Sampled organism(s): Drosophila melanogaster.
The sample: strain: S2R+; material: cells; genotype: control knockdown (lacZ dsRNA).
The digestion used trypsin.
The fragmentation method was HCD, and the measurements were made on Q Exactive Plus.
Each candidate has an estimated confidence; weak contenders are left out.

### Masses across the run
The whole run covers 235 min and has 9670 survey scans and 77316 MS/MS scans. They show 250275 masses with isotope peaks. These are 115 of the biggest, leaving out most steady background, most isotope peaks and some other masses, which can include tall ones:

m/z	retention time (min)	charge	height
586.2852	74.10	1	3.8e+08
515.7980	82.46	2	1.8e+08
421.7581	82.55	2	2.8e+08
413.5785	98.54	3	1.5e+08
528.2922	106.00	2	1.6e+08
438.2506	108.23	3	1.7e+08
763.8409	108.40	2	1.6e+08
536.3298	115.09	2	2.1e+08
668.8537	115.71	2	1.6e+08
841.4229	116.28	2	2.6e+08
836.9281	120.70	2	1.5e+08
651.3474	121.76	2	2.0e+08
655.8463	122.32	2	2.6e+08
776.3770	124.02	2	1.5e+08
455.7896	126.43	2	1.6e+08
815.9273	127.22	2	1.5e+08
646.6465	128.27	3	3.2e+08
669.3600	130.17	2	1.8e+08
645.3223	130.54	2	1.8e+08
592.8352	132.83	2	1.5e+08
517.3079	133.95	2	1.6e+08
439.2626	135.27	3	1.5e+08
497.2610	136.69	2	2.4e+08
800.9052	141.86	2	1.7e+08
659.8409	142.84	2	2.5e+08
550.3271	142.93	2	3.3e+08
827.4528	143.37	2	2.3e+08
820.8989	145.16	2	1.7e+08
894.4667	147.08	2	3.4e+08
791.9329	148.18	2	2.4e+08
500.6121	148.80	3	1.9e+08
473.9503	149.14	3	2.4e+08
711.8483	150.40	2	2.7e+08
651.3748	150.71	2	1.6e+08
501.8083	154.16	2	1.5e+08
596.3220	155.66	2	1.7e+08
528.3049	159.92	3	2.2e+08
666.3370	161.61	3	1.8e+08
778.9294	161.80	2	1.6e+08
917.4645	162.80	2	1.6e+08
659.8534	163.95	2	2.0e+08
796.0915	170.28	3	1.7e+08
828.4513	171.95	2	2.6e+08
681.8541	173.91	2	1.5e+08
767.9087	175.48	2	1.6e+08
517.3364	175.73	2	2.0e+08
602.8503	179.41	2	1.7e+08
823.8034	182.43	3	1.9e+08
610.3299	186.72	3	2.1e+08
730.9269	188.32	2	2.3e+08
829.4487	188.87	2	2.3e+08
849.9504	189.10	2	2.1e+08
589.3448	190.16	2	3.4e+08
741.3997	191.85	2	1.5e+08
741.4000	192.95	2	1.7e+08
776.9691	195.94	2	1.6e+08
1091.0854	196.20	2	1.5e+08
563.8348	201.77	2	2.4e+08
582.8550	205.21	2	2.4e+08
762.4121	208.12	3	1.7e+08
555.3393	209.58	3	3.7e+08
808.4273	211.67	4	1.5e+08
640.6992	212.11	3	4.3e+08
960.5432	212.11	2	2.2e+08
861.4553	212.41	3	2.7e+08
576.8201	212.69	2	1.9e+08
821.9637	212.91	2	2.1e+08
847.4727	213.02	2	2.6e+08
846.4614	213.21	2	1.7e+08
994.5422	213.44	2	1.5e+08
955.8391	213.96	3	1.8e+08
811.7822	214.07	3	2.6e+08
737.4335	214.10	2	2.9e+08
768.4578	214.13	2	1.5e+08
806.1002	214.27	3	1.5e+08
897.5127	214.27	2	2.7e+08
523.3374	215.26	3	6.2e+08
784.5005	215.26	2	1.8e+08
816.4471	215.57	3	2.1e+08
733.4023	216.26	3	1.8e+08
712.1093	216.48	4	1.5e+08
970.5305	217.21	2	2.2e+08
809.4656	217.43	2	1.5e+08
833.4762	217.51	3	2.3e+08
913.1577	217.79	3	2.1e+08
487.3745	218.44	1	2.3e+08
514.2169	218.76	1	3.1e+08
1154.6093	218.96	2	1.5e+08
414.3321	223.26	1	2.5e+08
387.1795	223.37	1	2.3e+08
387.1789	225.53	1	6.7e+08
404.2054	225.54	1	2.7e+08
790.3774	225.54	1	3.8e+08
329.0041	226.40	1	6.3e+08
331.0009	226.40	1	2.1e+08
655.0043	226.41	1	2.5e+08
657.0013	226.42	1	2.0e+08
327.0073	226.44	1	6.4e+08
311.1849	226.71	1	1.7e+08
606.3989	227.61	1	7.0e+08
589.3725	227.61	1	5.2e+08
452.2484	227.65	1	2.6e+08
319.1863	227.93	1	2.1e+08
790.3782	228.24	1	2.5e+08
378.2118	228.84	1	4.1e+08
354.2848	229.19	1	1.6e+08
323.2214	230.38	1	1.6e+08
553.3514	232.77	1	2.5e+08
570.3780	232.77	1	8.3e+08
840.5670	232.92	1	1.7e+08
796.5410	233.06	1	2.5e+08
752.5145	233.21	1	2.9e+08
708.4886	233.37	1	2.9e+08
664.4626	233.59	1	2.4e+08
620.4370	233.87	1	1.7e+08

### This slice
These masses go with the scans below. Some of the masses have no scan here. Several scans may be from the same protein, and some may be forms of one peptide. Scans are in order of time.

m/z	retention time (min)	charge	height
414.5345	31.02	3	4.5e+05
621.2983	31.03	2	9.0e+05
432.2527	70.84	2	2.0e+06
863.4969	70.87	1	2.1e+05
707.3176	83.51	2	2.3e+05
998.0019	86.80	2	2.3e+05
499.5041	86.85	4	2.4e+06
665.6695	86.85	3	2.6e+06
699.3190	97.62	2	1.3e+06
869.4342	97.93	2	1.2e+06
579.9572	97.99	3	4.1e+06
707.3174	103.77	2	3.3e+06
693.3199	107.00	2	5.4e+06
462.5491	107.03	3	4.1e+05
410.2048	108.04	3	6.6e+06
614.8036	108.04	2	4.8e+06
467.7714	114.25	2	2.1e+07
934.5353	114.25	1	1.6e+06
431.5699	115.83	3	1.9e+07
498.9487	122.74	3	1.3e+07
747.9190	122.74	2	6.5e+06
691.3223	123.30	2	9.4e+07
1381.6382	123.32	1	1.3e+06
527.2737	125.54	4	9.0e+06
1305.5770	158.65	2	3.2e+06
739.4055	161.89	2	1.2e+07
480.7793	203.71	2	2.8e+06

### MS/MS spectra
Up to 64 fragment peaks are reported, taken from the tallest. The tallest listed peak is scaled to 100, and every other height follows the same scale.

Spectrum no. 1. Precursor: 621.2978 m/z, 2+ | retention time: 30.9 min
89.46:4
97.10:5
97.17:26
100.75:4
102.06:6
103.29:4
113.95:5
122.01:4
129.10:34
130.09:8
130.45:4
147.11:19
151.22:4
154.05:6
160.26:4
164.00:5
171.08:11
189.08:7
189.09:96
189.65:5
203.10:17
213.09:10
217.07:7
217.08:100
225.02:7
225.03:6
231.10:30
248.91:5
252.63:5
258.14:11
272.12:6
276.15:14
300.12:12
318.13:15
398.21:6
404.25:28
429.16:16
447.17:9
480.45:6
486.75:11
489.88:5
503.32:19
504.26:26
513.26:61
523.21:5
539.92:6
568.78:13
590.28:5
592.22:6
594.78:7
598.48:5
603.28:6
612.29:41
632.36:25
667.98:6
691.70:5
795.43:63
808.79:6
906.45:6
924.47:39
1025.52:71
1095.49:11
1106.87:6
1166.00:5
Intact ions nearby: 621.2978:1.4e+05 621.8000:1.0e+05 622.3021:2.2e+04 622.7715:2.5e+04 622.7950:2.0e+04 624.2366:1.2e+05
Annotated peaks: 217.08 is b2 | 189.09 is a2 | 1025.52 is y8 | 795.43 is y6 | 513.26 is y8^2 | 612.29 is precursor-H2O^2 | 924.47 is y7 | 129.10 is y1-H2O | 231.10 is internal ET | 404.25 is y3 | 504.26 is y8-H2O^2 | 632.36 is y5 | 147.11 is y1 | 503.32 is y4 | 203.10 is internal ET-CO | 429.16 is b4-H2O | 318.13 is b3 | 276.15 is y2 | 568.78 is y9-H2O^2 | 300.12 is b3-H2O | 258.14 is y2-H2O | 1095.49 is b9 | 213.09 is internal ET-H2O | 447.17 is b4 | 130.09 is y1-NH3 | 906.45 is y7-H2O | 592.22 is b5-H2O | 398.21 is y6^2 | 102.06 is Imm-E | 523.21 is internal ETEY
Call: SETEYEVKEK (confidence 99%)

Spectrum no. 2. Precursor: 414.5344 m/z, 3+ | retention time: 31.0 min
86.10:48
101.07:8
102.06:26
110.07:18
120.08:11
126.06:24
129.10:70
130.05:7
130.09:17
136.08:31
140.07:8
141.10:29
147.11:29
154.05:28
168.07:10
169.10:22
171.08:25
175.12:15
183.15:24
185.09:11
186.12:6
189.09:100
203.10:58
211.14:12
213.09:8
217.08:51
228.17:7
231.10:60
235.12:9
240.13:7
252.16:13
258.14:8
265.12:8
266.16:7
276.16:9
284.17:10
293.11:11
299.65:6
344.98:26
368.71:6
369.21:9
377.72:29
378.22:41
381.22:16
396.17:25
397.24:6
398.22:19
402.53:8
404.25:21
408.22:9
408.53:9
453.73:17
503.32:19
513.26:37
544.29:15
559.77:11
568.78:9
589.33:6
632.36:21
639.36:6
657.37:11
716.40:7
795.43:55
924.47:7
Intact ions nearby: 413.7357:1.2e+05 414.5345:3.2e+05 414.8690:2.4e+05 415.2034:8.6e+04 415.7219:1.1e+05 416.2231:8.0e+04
Same neutral mass as scan 1, at another charge and at about the same time. Recurring here: scan 1's y2, y3, y4, y5, y6, y6^2, y7 and y8^2.
Annotated peaks: 189.09 is a2 | 129.10 is y1-H2O | 795.43 is y6 | 217.08 is b2 | 513.26 is y8^2 | 136.08 is Imm-Y | 147.11 is y1 | 102.06 is Imm-E | 632.36 is y5 | 404.25 is y3 | 503.32 is y4 | 398.22 is y6^2 | 130.09 is y1-NH3 | 453.73 is y7-H2O^2 | 252.16 is y4^2 | 276.16 is y2 | 568.78 is y9-H2O^2 | 408.53 is precursor-H2O^3 | 258.14 is y2-H2O | 924.47 is y7
Call: SETEYEVKEK (confidence 99%)

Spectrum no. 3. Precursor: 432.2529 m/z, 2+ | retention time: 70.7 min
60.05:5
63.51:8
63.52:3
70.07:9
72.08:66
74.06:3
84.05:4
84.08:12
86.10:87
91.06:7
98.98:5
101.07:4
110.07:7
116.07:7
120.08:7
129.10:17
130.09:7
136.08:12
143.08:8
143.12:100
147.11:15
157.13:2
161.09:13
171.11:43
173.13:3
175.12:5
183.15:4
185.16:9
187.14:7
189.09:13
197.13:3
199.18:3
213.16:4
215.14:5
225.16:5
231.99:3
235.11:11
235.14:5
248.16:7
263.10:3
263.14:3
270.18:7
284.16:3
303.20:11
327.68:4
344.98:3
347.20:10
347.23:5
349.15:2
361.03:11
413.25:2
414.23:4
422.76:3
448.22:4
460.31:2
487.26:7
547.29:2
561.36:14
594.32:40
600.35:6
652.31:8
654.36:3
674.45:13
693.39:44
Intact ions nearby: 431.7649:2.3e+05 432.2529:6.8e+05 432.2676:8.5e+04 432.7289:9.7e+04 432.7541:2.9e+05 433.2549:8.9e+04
Annotated peaks: 143.12 is a2 | 86.10 is Imm-L/I | 72.08 is Imm-V | 693.39 is y6 | 171.11 is b2 | 594.32 is y5 | 129.10 is y1-H2O | 147.11 is y1 | 136.08 is Imm-Y | 84.08 is Imm-K-NH3 | 303.20 is y3 | 347.20 is y6^2 | 185.16 is internal LV-CO | 130.09 is y1-NH3 | 270.18 is b3 | 235.14 is internal VY-CO | 448.22 is internal VYQG | 101.07 is Imm-Q | 414.23 is y4-NH3 | 213.16 is internal LV | 84.05 is Imm-Q-NH3 | 263.14 is internal VY | 413.25 is y4-H2O | 349.15 is internal YQG
Call: GLVYQGVK (confidence 85%)
Further peaks fit a co-eluting peptide: STITIVTK (2+, m/z 431.77): 189.09 is b2 | 248.16 is y2 | 347.23 is y3 | 460.31 is y4 | 561.36 is y5 | 674.45 is y6

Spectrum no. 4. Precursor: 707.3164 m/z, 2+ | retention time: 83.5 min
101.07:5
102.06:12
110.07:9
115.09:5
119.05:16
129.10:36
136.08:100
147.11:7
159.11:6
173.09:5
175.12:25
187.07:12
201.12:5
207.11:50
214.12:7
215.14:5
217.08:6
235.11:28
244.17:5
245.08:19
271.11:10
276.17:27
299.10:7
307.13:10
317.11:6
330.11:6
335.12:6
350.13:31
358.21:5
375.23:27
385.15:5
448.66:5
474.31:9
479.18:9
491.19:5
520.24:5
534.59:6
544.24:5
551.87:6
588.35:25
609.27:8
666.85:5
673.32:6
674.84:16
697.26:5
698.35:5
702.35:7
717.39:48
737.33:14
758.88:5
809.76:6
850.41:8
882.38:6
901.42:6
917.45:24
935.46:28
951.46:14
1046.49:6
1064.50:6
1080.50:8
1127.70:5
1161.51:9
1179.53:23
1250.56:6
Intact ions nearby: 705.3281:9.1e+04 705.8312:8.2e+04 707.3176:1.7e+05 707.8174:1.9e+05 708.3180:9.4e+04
Annotated peaks: 136.08 is Imm-Y | 207.11 is a2 | 717.39 is y6 | 350.13 is b3 | 235.11 is b2 | 935.46 is y7 | 375.23 is y3 | 276.17 is y2 | 588.35 is y5 | 175.12 is y1 | 917.45 is y7-H2O | 1179.53 is y9 | 245.08 is internal DE | 187.07 is internal AD | 102.06 is Imm-E | 1161.51 is y9-H2O | 479.18 is b4 | 474.31 is y4 | 214.12 is internal NV | 1250.56 is y10 | 1064.50 is y8 | 1046.49 is y8-H2O | 217.08 is internal DE-CO | 201.12 is internal VT | 358.21 is y3-NH3
Call: YADEW(+31.99)ENVVTR (confidence 90%)

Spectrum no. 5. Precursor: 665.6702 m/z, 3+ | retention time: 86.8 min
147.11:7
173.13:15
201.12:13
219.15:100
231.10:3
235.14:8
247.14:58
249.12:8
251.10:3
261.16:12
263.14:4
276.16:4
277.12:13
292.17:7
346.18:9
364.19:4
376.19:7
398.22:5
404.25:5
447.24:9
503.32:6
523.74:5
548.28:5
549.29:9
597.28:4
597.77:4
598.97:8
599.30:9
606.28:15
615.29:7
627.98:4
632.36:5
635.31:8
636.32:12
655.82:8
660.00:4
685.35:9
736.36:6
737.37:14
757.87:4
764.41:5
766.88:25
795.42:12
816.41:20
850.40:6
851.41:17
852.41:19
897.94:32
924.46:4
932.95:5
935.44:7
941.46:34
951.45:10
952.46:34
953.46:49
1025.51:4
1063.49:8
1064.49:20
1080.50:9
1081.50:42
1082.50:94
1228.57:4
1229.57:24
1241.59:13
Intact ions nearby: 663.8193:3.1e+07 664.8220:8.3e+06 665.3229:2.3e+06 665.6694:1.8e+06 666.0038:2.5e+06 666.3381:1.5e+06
Relative to scan 2, the neutral mass is about 753.41 Da heavier. Shared peaks include that scan's y1, y2, y3, y4, y5, y6, y6^2 and y7.
Annotated peaks: 953.46 is b8-NH3 | 941.46 is y15^2 | 897.94 is y14^2 | 766.88 is y12^2 | 816.41 is y13^2 | 173.13 is a2 | 201.12 is b2 | 1241.59 is y10 | 795.42 is y6 | 599.30 is y14^3 iso1 | 346.18 is b3-H2O | 685.35 is y11^2 | 598.97 is y14^3 | 147.11 is y1 | 503.32 is y4 | 398.22 is y6^2 | 632.36 is y5 | 932.95 is y15-NH3^2 | 404.25 is y3 | 924.46 is y7 | 1025.51 is y8 | 627.98 is y15^3 | 364.19 is b3 | 276.16 is y2 | 757.87 is y12-H2O^2 | 660.00 is precursor-NH3^3
Call: LSYVYKSETEYEVKEK (confidence 99%)

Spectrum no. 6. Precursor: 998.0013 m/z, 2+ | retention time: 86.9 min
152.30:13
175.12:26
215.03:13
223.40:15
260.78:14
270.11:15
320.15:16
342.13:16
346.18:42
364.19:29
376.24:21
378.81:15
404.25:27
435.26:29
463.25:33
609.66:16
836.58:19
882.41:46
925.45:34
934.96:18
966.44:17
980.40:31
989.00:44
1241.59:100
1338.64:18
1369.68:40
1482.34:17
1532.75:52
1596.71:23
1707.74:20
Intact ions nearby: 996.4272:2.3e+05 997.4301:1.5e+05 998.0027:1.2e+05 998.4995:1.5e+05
Same neutral mass as scan 5, in a different charge state and at about the same time. Recurring here: scan 5's b3, y3 and y10.
Annotated peaks: 1241.59 is y10 | 1532.75 is y12 | 989.00 is precursor-H2O^2 | 346.18 is b3-H2O | 1369.68 is y11 | 463.25 is b4 | 435.26 is a4 | 364.19 is b3 | 404.25 is y3
Call: LSYVYKSETEYEVKEK (confidence 90%)

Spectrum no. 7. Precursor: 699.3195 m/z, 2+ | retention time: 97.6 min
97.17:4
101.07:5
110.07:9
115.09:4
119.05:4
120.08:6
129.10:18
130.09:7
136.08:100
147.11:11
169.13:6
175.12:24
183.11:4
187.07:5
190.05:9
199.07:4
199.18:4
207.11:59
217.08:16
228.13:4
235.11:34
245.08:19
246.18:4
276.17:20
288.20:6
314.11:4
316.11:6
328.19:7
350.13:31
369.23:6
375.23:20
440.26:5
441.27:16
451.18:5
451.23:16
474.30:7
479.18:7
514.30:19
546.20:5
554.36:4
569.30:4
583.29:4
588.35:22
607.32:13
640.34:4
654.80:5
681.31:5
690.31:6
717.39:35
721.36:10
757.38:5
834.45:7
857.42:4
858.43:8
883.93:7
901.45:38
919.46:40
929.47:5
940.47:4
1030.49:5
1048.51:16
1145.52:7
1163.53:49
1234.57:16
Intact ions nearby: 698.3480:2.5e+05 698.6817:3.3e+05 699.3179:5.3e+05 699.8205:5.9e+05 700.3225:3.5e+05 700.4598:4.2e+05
Against scan 4, this peptide measures about 15.99 Da lighter. Recurring here: that scan's b3, b4, y1, y2, y3, y4, y5 and y6. Shifted by that mass: scan 4's y7 to 919.46, y8 to 1048.51, y9 to 1163.53, y10 to 1234.57.
Annotated peaks: 136.08 is Imm-Y | 207.11 is a2 | 1163.53 is y9 | 919.46 is y7 | 901.45 is y7-H2O | 717.39 is y6 | 235.11 is b2 | 350.13 is b3 | 175.12 is y1 | 588.35 is y5 | 276.17 is y2 | 375.23 is y3 | 245.08 is internal DE | 217.08 is internal DE-CO | 1048.51 is y8 | 1234.57 is y10 | 451.23 is y7-H2O^2 | 479.18 is b4 | 474.30 is y4 | 1145.52 is y9-H2O | 316.11 is internal ADE | 690.31 is precursor-H2O^2 | 187.07 is internal AD | 1030.49 is y8-H2O | 451.18 is a4
Call: YADEW(+15.99)ENVVTR (confidence 90%)

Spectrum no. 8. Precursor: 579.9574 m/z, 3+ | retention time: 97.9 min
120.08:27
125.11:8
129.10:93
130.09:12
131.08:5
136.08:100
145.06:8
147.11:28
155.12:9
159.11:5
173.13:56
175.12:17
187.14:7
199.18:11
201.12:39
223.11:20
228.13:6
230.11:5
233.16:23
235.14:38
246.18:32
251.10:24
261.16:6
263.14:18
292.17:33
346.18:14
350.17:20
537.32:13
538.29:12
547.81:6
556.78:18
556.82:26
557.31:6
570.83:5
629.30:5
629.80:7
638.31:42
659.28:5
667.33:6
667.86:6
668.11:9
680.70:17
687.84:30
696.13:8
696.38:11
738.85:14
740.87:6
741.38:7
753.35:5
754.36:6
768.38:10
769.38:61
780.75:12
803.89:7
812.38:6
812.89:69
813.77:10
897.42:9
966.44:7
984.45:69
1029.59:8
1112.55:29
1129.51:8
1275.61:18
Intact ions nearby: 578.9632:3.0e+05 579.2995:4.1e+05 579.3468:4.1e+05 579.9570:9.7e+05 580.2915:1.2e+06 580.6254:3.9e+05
Relative to scan 6, the neutral mass is about 257.14 Da lighter. Moved by the same mass: scan 6's y3 to 147.11 (y1 here), y10 to 984.45 (y8 here), y11 to 1112.55 (y9 here), y12 to 1275.61 (y10 here).
Annotated peaks: 136.08 is Imm-Y | 129.10 is y1-H2O | 812.89 is y13^2 | 984.45 is y8 | 769.38 is y12^2 | 173.13 is a2 | 638.31 is y10^2 | 201.12 is b2 | 235.14 is internal YV-CO | 292.17 is internal YK | 246.18 is y2 | 687.84 is y11^2 | 1112.55 is y9 | 147.11 is y1 | 251.10 is internal SY | 350.17 is internal SYV | 223.11 is internal SY-CO | 263.14 is internal YV | 556.78 is y9^2 | 1275.61 is y10 | 346.18 is b3-H2O | 130.09 is y1-NH3 | 538.29 is y4 | 768.38 is y6 | 897.42 is y7 | 966.44 is y8-H2O | 629.80 is y10-H2O^2 iso1 | 803.89 is y13-H2O^2 | 667.33 is y5 | 629.30 is y10-H2O^2
Call: LSYVYKSETEYEVK (confidence 99%)

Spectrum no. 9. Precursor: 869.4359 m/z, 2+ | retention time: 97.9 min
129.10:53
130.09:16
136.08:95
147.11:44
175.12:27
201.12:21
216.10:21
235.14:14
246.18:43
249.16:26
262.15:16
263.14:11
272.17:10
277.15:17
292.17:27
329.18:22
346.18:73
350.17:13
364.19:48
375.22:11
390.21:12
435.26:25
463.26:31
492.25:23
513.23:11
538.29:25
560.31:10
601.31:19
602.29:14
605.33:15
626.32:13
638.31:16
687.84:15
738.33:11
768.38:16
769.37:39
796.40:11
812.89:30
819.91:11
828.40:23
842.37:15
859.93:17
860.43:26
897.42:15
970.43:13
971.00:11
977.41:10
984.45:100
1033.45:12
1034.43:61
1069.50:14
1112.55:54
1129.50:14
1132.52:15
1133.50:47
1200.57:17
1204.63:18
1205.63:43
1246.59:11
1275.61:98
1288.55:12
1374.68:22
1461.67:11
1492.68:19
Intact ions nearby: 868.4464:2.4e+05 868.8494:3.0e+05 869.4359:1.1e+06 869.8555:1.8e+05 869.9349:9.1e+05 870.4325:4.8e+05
Same neutral mass as scan 8, in a different charge state and at about the same time. The peaks in common include scan 8's y7, y8, y9, y10, y10^2, y11^2, y12^2 and y13^2.
Annotated peaks: 984.45 is y8 | 1275.61 is y10 | 136.08 is Imm-Y | 346.18 is b3-H2O | 1112.55 is y9 | 129.10 is y1-H2O | 364.19 is b3 | 147.11 is y1 | 246.18 is y2 | 769.37 is y12^2 | 463.26 is b4 | 812.89 is y13^2 | 292.17 is internal YK | 860.43 is precursor-H2O^2 | 538.29 is y4 | 435.26 is a4 | 1374.68 is y11 | 201.12 is b2 | 1492.68 is b12 | 1200.57 is b10 | 130.09 is y1-NH3 | 768.38 is y6 | 638.31 is y10^2 | 897.42 is y7 | 687.84 is y11^2 | 235.14 is internal YV-CO | 350.17 is internal SYV | 626.32 is b5 | 738.33 is b12-NH3^2 | 375.22 is y3 | 263.14 is internal YV | 513.23 is internal SYVY
Call: LSYVYKSETEYEVK (confidence 99%)

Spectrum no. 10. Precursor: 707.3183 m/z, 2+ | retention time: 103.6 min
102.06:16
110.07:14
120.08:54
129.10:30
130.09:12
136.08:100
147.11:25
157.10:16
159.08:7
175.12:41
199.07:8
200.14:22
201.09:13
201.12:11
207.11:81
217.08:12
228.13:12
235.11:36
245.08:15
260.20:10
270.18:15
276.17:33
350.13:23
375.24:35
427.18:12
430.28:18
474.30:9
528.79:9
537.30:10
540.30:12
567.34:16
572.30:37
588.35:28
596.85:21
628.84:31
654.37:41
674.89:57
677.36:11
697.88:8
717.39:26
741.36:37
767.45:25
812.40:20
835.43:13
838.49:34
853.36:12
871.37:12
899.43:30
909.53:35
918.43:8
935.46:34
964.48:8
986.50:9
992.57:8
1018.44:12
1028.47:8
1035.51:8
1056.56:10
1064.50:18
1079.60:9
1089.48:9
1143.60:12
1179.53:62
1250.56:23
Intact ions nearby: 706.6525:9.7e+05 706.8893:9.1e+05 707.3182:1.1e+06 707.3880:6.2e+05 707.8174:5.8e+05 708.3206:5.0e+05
The same precursor as scan 4, but 20 min later. Recurring here: scan 4's y3, y4, y5, y6, y7, y8, y9 and y10.
Annotated peaks: 136.08 is Imm-Y | 207.11 is a2 | 1179.53 is y9 | 175.12 is y1 | 235.11 is b2 | 375.24 is y3 | 935.46 is y7 | 276.17 is y2 | 588.35 is y5 | 717.39 is y6 | 1250.56 is y10 | 350.13 is b3 | 1064.50 is y8 | 102.06 is Imm-E | 474.30 is y4 | 918.43 is y7-NH3
Call: YADEW(+31.99)ENVVTR (confidence 90%)

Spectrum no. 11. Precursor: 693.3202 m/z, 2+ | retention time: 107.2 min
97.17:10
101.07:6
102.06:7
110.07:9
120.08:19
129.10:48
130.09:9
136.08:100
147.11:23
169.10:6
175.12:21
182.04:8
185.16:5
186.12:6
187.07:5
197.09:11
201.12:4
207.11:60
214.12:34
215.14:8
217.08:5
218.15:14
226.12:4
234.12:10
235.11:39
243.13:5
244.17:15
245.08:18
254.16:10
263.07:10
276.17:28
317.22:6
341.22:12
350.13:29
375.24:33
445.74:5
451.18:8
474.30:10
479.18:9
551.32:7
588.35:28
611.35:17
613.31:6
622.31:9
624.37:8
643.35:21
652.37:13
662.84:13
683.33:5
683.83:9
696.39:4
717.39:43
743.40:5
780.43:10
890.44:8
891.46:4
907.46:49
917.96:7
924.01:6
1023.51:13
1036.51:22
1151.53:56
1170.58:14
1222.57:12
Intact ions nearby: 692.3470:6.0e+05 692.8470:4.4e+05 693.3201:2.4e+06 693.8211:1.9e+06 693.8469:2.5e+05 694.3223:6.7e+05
Relative to scan 7, this peptide measures about 12.00 Da lighter. The peaks in common include that scan's b3, b4, y1, y2, y3, y4, y5 and y6. Shifted by that mass: scan 7's y7 to 907.46, y8 to 1036.51, y9 to 1151.53, y10 to 1222.57.
Annotated peaks: 136.08 is Imm-Y | 207.11 is a2 | 1151.53 is y9 | 907.46 is y7 | 717.39 is y6 | 235.11 is b2 | 214.12 is internal NV | 375.24 is y3 | 350.13 is b3 | 588.35 is y5 | 276.17 is y2 | 1036.51 is y8 | 175.12 is y1 | 245.08 is internal DE | 1222.57 is y10 | 474.30 is y4 | 479.18 is b4 | 890.44 is y7-NH3 | 451.18 is a4 | 102.06 is Imm-E | 186.12 is internal NV-CO | 187.07 is internal AD | 217.08 is internal DE-CO | 201.12 is internal VT
Call: YADEW(+3.99)ENVVTR (confidence 90%)

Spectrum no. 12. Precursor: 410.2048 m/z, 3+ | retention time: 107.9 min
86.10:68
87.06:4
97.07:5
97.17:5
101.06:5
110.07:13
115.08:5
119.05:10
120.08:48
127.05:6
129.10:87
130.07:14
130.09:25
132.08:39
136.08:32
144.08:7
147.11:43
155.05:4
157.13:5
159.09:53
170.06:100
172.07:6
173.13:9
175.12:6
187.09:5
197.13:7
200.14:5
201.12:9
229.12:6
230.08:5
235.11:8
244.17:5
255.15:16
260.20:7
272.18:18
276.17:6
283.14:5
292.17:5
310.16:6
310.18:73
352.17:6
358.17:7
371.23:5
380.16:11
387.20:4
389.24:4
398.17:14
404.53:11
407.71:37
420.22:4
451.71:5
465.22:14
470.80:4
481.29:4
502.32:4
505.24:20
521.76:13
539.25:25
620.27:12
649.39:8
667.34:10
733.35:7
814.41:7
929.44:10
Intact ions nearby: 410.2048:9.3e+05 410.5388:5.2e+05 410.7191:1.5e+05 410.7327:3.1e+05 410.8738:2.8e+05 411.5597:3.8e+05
Annotated peaks: 129.10 is y1-H2O | 310.18 is y2 | 86.10 is Imm-L/I | 159.09 is Imm-W | 120.08 is Imm-F | 147.11 is y1 | 407.71 is y6^2 | 136.08 is Imm-Y | 539.25 is y4 | 130.09 is y1-NH3 | 505.24 is internal DFKN | 272.18 is a2 | 465.22 is y7^2 | 521.76 is y8^2 | 404.53 is precursor-NH3^3 | 929.44 is y7 | 667.34 is y5 | 201.12 is internal ID-CO | 814.41 is y6 | 358.17 is internal KND | 276.17 is internal FK | 229.12 is internal ID | 451.71 is b7-NH3^2 | 292.17 is y2-H2O | 230.08 is internal ND | 87.06 is Imm-N | 387.20 is a3
Call: WIDFKNDYK (confidence 99%)

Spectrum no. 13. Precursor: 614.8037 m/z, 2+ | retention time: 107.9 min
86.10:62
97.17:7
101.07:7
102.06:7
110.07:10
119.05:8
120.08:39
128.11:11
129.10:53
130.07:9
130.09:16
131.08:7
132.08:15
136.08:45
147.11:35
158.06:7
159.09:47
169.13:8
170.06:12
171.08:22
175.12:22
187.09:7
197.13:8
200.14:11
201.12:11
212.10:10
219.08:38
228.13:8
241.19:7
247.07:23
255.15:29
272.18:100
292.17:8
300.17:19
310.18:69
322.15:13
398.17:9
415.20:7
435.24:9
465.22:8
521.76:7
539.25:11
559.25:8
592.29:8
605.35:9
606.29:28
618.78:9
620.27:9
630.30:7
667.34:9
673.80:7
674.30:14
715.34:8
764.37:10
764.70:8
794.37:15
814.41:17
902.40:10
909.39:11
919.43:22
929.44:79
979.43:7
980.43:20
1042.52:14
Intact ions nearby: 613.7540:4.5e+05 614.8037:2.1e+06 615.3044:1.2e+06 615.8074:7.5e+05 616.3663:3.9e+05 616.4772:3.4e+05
The same neutral mass as scan 12, in a different charge state and at about the same time. The peaks in common include that scan's y1, y2, y4, y5, y6, y7, y7^2 and y8^2.
Annotated peaks: 272.18 is a2 | 929.44 is y7 | 310.18 is y2 | 86.10 is Imm-L/I | 129.10 is y1-H2O | 159.09 is Imm-W | 136.08 is Imm-Y | 120.08 is Imm-F | 147.11 is y1 | 606.29 is precursor-NH3^2 | 919.43 is b7 | 300.17 is b2 | 814.41 is y6 | 130.09 is y1-NH3 | 1042.52 is y8 | 539.25 is y4 | 902.40 is b7-NH3 | 667.34 is y5 | 465.22 is y7^2 | 292.17 is y2-H2O | 415.20 is b3 | 521.76 is y8^2
Call: WIDFKNDYK (confidence 99%)

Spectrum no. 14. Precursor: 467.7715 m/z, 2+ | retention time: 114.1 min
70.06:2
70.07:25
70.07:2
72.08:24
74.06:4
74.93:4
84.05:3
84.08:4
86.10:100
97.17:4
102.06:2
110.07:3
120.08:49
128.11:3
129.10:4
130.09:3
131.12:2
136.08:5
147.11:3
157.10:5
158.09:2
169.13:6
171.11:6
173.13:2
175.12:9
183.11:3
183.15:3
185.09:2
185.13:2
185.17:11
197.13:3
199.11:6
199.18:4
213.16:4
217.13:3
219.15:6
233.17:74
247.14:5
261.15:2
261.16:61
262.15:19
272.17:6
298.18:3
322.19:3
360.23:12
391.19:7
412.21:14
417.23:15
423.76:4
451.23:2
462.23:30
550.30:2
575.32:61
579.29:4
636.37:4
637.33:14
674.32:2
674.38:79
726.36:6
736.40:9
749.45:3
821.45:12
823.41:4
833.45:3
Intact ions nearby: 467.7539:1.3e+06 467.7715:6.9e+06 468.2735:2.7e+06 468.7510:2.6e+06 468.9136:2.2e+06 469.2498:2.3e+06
Annotated peaks: 86.10 is Imm-L/I | 674.38 is y6 | 233.17 is a2 | 575.32 is y5 | 261.16 is b2 | 120.08 is Imm-F | 462.23 is y4 | 72.08 is Imm-V | 262.15 is y2 | 821.45 is y7 | 360.23 is b3 | 185.17 is internal VL-CO | 175.12 is y1 | 391.19 is y3 | 219.15 is internal FV-CO | 247.14 is internal FV | 213.16 is internal VL | 84.05 is Imm-E-H2O | 158.09 is y1-NH3 | 102.06 is Imm-E | 185.13 is internal LA
Call: LFVLAESR (confidence 99%)

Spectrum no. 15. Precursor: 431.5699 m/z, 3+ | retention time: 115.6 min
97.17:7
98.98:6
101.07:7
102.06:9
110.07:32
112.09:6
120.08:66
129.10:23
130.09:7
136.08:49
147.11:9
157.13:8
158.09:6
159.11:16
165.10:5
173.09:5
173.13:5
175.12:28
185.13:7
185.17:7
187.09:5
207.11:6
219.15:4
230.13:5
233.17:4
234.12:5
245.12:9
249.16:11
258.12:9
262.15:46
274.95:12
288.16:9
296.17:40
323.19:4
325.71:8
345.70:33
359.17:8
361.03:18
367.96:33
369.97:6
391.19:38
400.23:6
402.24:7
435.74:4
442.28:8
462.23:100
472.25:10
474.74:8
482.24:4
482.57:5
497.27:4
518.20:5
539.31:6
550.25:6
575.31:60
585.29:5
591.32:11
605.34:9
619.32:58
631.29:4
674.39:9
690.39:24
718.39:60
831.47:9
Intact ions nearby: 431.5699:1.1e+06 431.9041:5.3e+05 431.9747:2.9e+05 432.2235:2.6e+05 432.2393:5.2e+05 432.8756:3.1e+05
Compared with scan 14, this peptide measures about 358.16 Da heavier. The peaks in common include scan 14's y1, y2, y3, y4, y5 and y6. Moved by the same mass: scan 14's b2 to 619.32 (b5 here), b3 to 718.39 (b6 here).
Annotated peaks: 462.23 is y4 | 120.08 is Imm-F | 718.39 is b6 | 575.31 is y5 | 619.32 is b5 | 262.15 is y2 | 391.19 is y3 | 175.12 is y1 | 690.39 is a6 | 591.32 is a5 | 472.25 is b4 | 674.39 is y6 | 831.47 is b7 | 245.12 is y2-NH3 | 288.16 is y5^2 | 102.06 is Imm-E | 157.13 is internal LA-CO | 359.17 is b3 | 185.13 is internal LA | 158.09 is y1-NH3 | 112.09 is Imm-R-NH3
Call: SDRLFVLAESR (confidence 99%)

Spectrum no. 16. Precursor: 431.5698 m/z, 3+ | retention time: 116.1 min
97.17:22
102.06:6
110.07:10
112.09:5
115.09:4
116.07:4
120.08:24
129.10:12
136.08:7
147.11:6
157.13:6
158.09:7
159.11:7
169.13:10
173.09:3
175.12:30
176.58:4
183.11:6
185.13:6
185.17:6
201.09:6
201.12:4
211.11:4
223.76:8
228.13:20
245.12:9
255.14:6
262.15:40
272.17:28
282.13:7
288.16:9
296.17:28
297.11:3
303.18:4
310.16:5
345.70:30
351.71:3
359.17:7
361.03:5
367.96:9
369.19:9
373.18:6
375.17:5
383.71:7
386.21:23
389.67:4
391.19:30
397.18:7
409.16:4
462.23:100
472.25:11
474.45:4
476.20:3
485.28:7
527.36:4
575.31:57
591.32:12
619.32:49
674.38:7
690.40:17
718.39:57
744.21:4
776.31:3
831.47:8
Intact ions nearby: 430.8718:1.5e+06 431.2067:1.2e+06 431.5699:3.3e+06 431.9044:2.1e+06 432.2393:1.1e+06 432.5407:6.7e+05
Same precursor as scan 15 and at about the same time. Shared peaks include scan 15's b7, y1, y2, y3, y4, y5, y5^2 and y6.
Annotated peaks: 462.23 is y4 | 575.31 is y5 | 718.39 is b6 | 619.32 is b5 | 262.15 is y2 | 391.19 is y3 | 175.12 is y1 | 120.08 is Imm-F | 690.40 is a6 | 591.32 is a5 | 472.25 is b4 | 245.12 is y2-NH3 | 288.16 is y5^2 | 831.47 is b7 | 359.17 is b3 | 674.38 is y6 | 158.09 is y1-NH3 | 373.18 is y3-H2O | 102.06 is Imm-E | 185.13 is internal LA | 157.13 is internal LA-CO | 201.09 is internal AE | 112.09 is Imm-R-NH3 | 310.16 is b5^2 | 173.09 is internal AE-CO
Call: SDRLFVLAESR (confidence 99%)

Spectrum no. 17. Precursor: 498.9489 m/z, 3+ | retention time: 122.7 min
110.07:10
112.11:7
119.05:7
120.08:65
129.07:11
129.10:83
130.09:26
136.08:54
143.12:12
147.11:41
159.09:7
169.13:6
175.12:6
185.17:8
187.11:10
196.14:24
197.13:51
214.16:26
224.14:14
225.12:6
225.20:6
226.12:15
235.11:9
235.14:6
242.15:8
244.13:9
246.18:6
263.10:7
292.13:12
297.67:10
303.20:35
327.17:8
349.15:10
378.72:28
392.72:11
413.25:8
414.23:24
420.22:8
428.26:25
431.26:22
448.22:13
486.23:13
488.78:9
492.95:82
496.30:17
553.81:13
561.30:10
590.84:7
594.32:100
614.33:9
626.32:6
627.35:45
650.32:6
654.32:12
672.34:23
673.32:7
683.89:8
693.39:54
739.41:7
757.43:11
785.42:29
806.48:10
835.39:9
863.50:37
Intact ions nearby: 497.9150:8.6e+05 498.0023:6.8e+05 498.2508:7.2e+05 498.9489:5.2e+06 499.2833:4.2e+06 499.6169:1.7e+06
Compared with scan 3, this peptide measures about 631.33 Da heavier. Shared peaks include scan 3's y1, y3, y5 and y6.
Annotated peaks: 594.32 is y5 | 129.10 is y1-H2O | 492.95 is precursor-H2O^3 | 120.08 is Imm-F | 136.08 is Imm-Y | 693.39 is y6 | 627.35 is y11^2 | 147.11 is y1 | 863.50 is y8 | 303.20 is y3 | 785.42 is b7-NH3 | 214.16 is a2 | 130.09 is y1-NH3 | 414.23 is y4-NH3 | 672.34 is b6-NH3 | 431.26 is y4 | 496.30 is y9^2 | 224.14 is b2-H2O | 486.23 is b4-H2O | 448.22 is internal FDKG | 553.81 is y10^2 | 292.13 is internal YQ | 392.72 is b7-H2O^2 | 297.67 is y5^2 | 806.48 is y7 | 349.15 is internal YQG | 235.11 is internal FD-CO | 614.33 is b5-H2O | 244.13 is internal DK | 683.89 is y12^2 | 242.15 is b2 | 413.25 is y4-H2O | 263.10 is internal FD | 246.18 is y2 | 225.12 is b2-NH3
Call: QLFDKGLVYQGVK (confidence 99%)

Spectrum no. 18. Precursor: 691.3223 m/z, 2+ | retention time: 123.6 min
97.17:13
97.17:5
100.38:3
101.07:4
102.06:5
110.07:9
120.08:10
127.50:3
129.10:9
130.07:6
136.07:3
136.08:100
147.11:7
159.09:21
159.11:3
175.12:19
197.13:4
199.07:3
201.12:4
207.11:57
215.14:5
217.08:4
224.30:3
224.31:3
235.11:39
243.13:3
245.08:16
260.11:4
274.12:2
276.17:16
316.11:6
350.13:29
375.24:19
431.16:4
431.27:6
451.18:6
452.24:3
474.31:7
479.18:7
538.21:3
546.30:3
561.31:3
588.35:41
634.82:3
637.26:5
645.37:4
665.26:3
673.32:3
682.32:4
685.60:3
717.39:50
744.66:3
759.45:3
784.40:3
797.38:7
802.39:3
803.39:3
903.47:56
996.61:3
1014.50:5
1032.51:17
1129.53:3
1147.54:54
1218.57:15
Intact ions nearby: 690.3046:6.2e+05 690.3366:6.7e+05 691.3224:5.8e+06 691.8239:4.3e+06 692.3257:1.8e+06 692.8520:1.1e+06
Compared with scan 11, this peptide measures about 4.00 Da lighter. Recurring here: that scan's b3, b4, y1, y2, y3, y4, y5 and y6. Shifted by that mass: scan 11's y7 to 903.47, y8 to 1032.51, y9 to 1147.54, y10 to 1218.57.
Annotated peaks: 136.08 is Imm-Y | 207.11 is a2 | 903.47 is y7 | 1147.54 is y9 | 717.39 is y6 | 588.35 is y5 | 235.11 is b2 | 350.13 is b3 | 159.09 is Imm-W | 175.12 is y1 | 375.24 is y3 | 1032.51 is y8 | 245.08 is internal DE | 276.17 is y2 | 1218.57 is y10 | 474.31 is y4 | 479.18 is b4 | 451.18 is a4 | 316.11 is internal ADE | 102.06 is Imm-E | 637.26 is a5 | 1014.50 is y8-H2O | 217.08 is internal DE-CO | 431.16 is internal DEW | 682.32 is precursor-H2O^2 | 201.12 is internal VT | 665.26 is b5 | 1129.53 is y9-H2O | 452.24 is y7^2
Call: YADEWENVVTR (confidence 99%)

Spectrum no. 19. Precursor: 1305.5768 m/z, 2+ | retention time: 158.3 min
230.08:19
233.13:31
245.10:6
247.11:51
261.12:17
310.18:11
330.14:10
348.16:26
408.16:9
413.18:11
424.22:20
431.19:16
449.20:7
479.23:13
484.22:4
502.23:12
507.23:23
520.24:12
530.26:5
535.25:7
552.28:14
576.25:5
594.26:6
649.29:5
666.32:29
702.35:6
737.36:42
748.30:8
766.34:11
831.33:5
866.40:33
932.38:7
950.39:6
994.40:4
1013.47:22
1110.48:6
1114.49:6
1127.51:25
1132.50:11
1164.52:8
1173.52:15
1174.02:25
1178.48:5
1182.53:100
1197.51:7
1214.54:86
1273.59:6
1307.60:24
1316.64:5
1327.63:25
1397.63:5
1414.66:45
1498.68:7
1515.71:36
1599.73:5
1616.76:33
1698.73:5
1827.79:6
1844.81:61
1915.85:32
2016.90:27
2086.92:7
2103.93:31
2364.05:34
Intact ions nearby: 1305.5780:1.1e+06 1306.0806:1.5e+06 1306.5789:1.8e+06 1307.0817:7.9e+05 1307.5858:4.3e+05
Annotated peaks: 1182.53 is y20^2 | 1214.54 is y10 | 1844.81 is y15 | 247.11 is b2 | 1414.66 is y12 | 737.36 is y6 | 1515.71 is y13 | 2364.05 is y20 | 1616.76 is y14 | 866.40 is y7 | 1915.85 is y16 | 233.13 is internal PY-CO | 2103.93 is y18 | 666.32 is y5 | 2016.90 is y17 | 348.16 is internal PYS | 1127.51 is y9 | 1174.02 is y20-NH3^2 | 1327.63 is y11 | 507.23 is b4 | 1013.47 is y8 | 424.22 is y3 | 261.12 is internal PY | 1173.52 is y20-H2O^2 | 552.28 is y4 | 479.23 is a4 | 520.24 is internal PYSTA | 1132.50 is b10-CH4SO | 310.18 is y2 | 766.34 is b7 | 330.14 is internal PYS-H2O | 408.16 is internal M(+15.99)PY | 748.30 is internal PYSTAC(+125.05) | 535.25 is y4-NH3 | 449.20 is internal PYST | 1498.68 is y13-NH3 | 1197.51 is y10-NH3 | 2086.92 is y18-NH3 | 245.10 is internal M(+15.99)P | 1827.79 is y15-NH3 | 702.35 is b7-CH4SO | 1110.48 is y9-NH3 | 594.26 is b5 | 530.26 is b5-CH4SO | 1397.63 is y12-NH3 | 1178.48 is b10-H2O | 576.25 is b5-H2O | 649.29 is y5-NH3 | 1599.73 is y14-NH3 | 994.40 is b8
Call: VM(+15.99)PYSTAC(+125.05)TTSLSNFEANQNYK (confidence 99%)

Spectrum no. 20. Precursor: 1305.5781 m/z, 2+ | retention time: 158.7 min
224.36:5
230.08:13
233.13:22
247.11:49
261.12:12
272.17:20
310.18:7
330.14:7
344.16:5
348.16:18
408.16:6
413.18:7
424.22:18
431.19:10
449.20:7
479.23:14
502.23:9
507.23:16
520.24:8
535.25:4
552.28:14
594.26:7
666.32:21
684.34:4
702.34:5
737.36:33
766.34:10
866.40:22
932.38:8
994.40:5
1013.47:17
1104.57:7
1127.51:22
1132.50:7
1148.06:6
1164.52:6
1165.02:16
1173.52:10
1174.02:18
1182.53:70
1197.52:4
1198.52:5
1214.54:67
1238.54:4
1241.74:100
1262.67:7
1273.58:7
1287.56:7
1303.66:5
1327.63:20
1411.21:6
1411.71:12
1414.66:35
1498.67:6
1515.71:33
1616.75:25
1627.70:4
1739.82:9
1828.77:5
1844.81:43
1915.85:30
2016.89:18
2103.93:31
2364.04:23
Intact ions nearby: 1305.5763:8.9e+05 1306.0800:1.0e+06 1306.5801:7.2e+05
Same precursor as scan 19 and at about the same time. The peaks in common include that scan's y13, y14, y15, y16, y17, y18, y20 and y20^2.
Annotated peaks: 1182.53 is y20^2 | 1214.54 is y10 | 247.11 is b2 | 1844.81 is y15 | 1414.66 is y12 | 737.36 is y6 | 1515.71 is y13 | 2103.93 is y18 | 1915.85 is y16 | 1616.75 is y14 | 2364.04 is y20 | 866.40 is y7 | 1127.51 is y9 | 233.13 is internal PY-CO | 666.32 is y5 | 1327.63 is y11 | 1174.02 is y20-NH3^2 | 348.16 is internal PYS | 424.22 is y3 | 2016.89 is y17 | 1013.47 is y8 | 507.23 is b4 | 479.23 is a4 | 552.28 is y4 | 261.12 is internal PY | 766.34 is b7 | 1173.52 is y20-H2O^2 | 520.24 is internal PYSTA | 1273.58 is precursor-CH4SO^2 | 310.18 is y2 | 330.14 is internal PYS-H2O | 449.20 is internal PYST | 594.26 is b5 | 1132.50 is b10-CH4SO | 408.16 is internal M(+15.99)PY | 1498.67 is y13-NH3 | 344.16 is b3 | 994.40 is b8 | 1198.52 is y10-NH3 iso1 | 702.34 is b7-CH4SO | 535.25 is y4-NH3 | 1197.52 is y10-NH3
Call: VM(+15.99)PYSTAC(+125.05)TTSLSNFEANQNYK (confidence 99%)

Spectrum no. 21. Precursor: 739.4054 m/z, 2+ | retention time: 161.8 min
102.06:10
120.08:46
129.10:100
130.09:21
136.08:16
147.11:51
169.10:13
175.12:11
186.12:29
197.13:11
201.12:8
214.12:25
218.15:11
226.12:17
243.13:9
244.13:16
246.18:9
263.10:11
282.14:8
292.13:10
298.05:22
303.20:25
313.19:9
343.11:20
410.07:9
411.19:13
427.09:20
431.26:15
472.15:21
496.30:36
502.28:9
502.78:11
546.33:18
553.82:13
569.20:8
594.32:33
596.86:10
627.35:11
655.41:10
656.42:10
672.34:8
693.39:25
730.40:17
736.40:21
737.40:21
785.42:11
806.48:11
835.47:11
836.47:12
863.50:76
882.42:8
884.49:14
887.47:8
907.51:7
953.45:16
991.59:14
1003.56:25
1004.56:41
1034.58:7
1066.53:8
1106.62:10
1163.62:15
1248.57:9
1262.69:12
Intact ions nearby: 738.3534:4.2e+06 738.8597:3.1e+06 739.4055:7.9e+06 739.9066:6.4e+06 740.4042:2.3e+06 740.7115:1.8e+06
Against scan 17, the neutral mass is about 17.03 Da lighter. Recurring here: scan 17's y4, y5, y6, y7, y8, y9^2, y10^2 and y11^2.
Annotated peaks: 129.10 is y1-H2O | 863.50 is y8 | 147.11 is y1 | 120.08 is Imm-F | 496.30 is y9^2 | 594.32 is y5 | 186.12 is internal KG | 303.20 is y3 | 693.39 is y6 | 130.09 is y1-NH3 | 730.40 is precursor-H2O^2 | 136.08 is Imm-Y | 244.13 is internal DK | 431.26 is y4 | 884.49 is b8 | 991.59 is y9 | 553.82 is y10^2 | 627.35 is y11^2 | 806.48 is y7 | 263.10 is internal FD | 785.42 is b7 | 197.13 is a2 | 1106.62 is y10 | 292.13 is internal YQ | 246.18 is y2 | 672.34 is b6
Call: (-17.03)-QLFDKGLVYQGVK (confidence 99%)

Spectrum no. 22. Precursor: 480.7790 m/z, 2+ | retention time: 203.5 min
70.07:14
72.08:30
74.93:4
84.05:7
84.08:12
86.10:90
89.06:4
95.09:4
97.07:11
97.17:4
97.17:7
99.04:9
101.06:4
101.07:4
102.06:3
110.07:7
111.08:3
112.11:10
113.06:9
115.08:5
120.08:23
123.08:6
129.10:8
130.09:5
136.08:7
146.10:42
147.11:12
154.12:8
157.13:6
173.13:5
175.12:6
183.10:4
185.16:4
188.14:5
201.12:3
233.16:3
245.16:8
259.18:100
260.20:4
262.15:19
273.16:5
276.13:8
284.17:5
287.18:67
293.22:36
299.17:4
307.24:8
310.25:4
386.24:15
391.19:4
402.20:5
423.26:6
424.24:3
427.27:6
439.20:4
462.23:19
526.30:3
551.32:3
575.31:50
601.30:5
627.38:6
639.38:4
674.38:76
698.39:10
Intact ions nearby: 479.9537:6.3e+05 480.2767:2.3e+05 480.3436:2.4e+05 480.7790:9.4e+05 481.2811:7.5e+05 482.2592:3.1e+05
Compared with scan 14, the neutral mass is about 26.01 Da heavier. Recurring here: that scan's y1, y2, y3, y4, y5 and y6. Shifted by that mass: that scan's b2 to 287.18, b3 to 386.24.
Annotated peaks: 259.18 is a2 | 86.10 is Imm-L/I | 674.38 is y6 | 287.18 is b2 | 575.31 is y5 | 72.08 is Imm-V | 120.08 is Imm-F | 462.23 is y4 | 262.15 is y2 | 386.24 is b3 | 112.11 is a1 | 84.05 is Imm-E-H2O | 175.12 is y1 | 391.19 is y3 | 102.06 is Imm-E
Call: (+26.02)-LFVLAESR (confidence 80%)

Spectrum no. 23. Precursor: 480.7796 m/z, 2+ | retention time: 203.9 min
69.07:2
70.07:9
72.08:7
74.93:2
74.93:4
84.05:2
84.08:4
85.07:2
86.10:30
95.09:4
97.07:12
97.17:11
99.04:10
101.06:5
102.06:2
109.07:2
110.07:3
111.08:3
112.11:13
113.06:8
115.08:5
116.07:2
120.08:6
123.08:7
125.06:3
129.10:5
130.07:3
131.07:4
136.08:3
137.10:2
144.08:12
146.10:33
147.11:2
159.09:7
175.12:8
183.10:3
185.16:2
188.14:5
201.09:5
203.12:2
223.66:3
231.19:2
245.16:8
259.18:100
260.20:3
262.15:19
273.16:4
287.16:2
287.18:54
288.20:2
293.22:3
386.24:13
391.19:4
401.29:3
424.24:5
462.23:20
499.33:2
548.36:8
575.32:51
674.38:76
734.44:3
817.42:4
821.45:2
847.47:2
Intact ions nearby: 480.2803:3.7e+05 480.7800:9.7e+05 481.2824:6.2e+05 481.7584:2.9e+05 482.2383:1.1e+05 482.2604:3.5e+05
Against scan 14, this peptide measures about 26.02 Da heavier. Recurring here: that scan's y1, y2, y3, y4, y5, y6 and y7. Shifted by that mass: that scan's b2 to 287.18, b3 to 386.24.
Annotated peaks: 259.18 is a2 | 674.38 is y6 | 287.18 is b2 | 575.32 is y5 | 86.10 is Imm-L/I | 462.23 is y4 | 262.15 is y2 | 386.24 is b3 | 112.11 is a1 | 175.12 is y1 | 72.08 is Imm-V | 120.08 is Imm-F | 201.09 is internal AE | 391.19 is y3 | 821.45 is y7 | 499.33 is b4 | 102.06 is Imm-E | 84.05 is Imm-E-H2O
Call: (+26.02)-LFVLAESR (confidence 75%)

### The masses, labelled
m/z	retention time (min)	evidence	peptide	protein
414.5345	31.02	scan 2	SETEYEVKEK	IleRS
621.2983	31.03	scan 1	SETEYEVKEK	IleRS
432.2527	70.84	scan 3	GLVYQGVK	IleRS
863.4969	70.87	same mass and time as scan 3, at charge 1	GLVYQGVK	IleRS
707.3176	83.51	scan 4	YADEW(+31.99)ENVVTR	IleRS
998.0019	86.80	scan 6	LSYVYKSETEYEVKEK	IleRS
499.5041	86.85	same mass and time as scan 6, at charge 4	LSYVYKSETEYEVKEK	IleRS
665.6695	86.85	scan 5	LSYVYKSETEYEVKEK	IleRS
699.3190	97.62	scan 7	YADEW(+15.99)ENVVTR	IleRS
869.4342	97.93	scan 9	LSYVYKSETEYEVK	IleRS
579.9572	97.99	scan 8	LSYVYKSETEYEVK	IleRS
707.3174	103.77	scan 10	YADEW(+31.99)ENVVTR	IleRS
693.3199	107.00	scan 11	YADEW(+3.99)ENVVTR	IleRS
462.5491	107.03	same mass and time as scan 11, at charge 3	YADEW(+3.99)ENVVTR	IleRS
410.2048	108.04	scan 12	WIDFKNDYK	IleRS
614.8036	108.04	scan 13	WIDFKNDYK	IleRS
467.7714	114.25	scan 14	LFVLAESR	IleRS
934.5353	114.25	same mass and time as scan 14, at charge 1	LFVLAESR	IleRS
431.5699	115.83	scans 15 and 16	SDRLFVLAESR	IleRS
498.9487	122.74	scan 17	QLFDKGLVYQGVK	IleRS
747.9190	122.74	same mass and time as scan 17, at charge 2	QLFDKGLVYQGVK	IleRS
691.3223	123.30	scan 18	YADEWENVVTR	IleRS
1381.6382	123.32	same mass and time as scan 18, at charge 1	YADEWENVVTR	IleRS
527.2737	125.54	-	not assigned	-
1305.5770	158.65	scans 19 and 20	VM(+15.99)PYSTAC(+125.05)TTSLSNFEANQNYK	IleRS
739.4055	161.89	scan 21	(-17.03)-QLFDKGLVYQGVK	IleRS
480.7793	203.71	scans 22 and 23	(+26.02)-LFVLAESR (uncertain)	IleRS, if the peptide is right

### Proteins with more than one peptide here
- Scans 1, 2, 3, 4, 5, 6, 7, 8, 9, 10, 11, 12, 13, 14, 15, 16, 17, 18, 19, 20 and 21: 10 peptides of Isoleucine--tRNA ligase, cytoplasmic (IleRS, Q8MSW0). These scans cover residues 135-145, 149-157, 173-207 and 260-286 of its 1229 residues. Scans 22 and 23 may belong here too.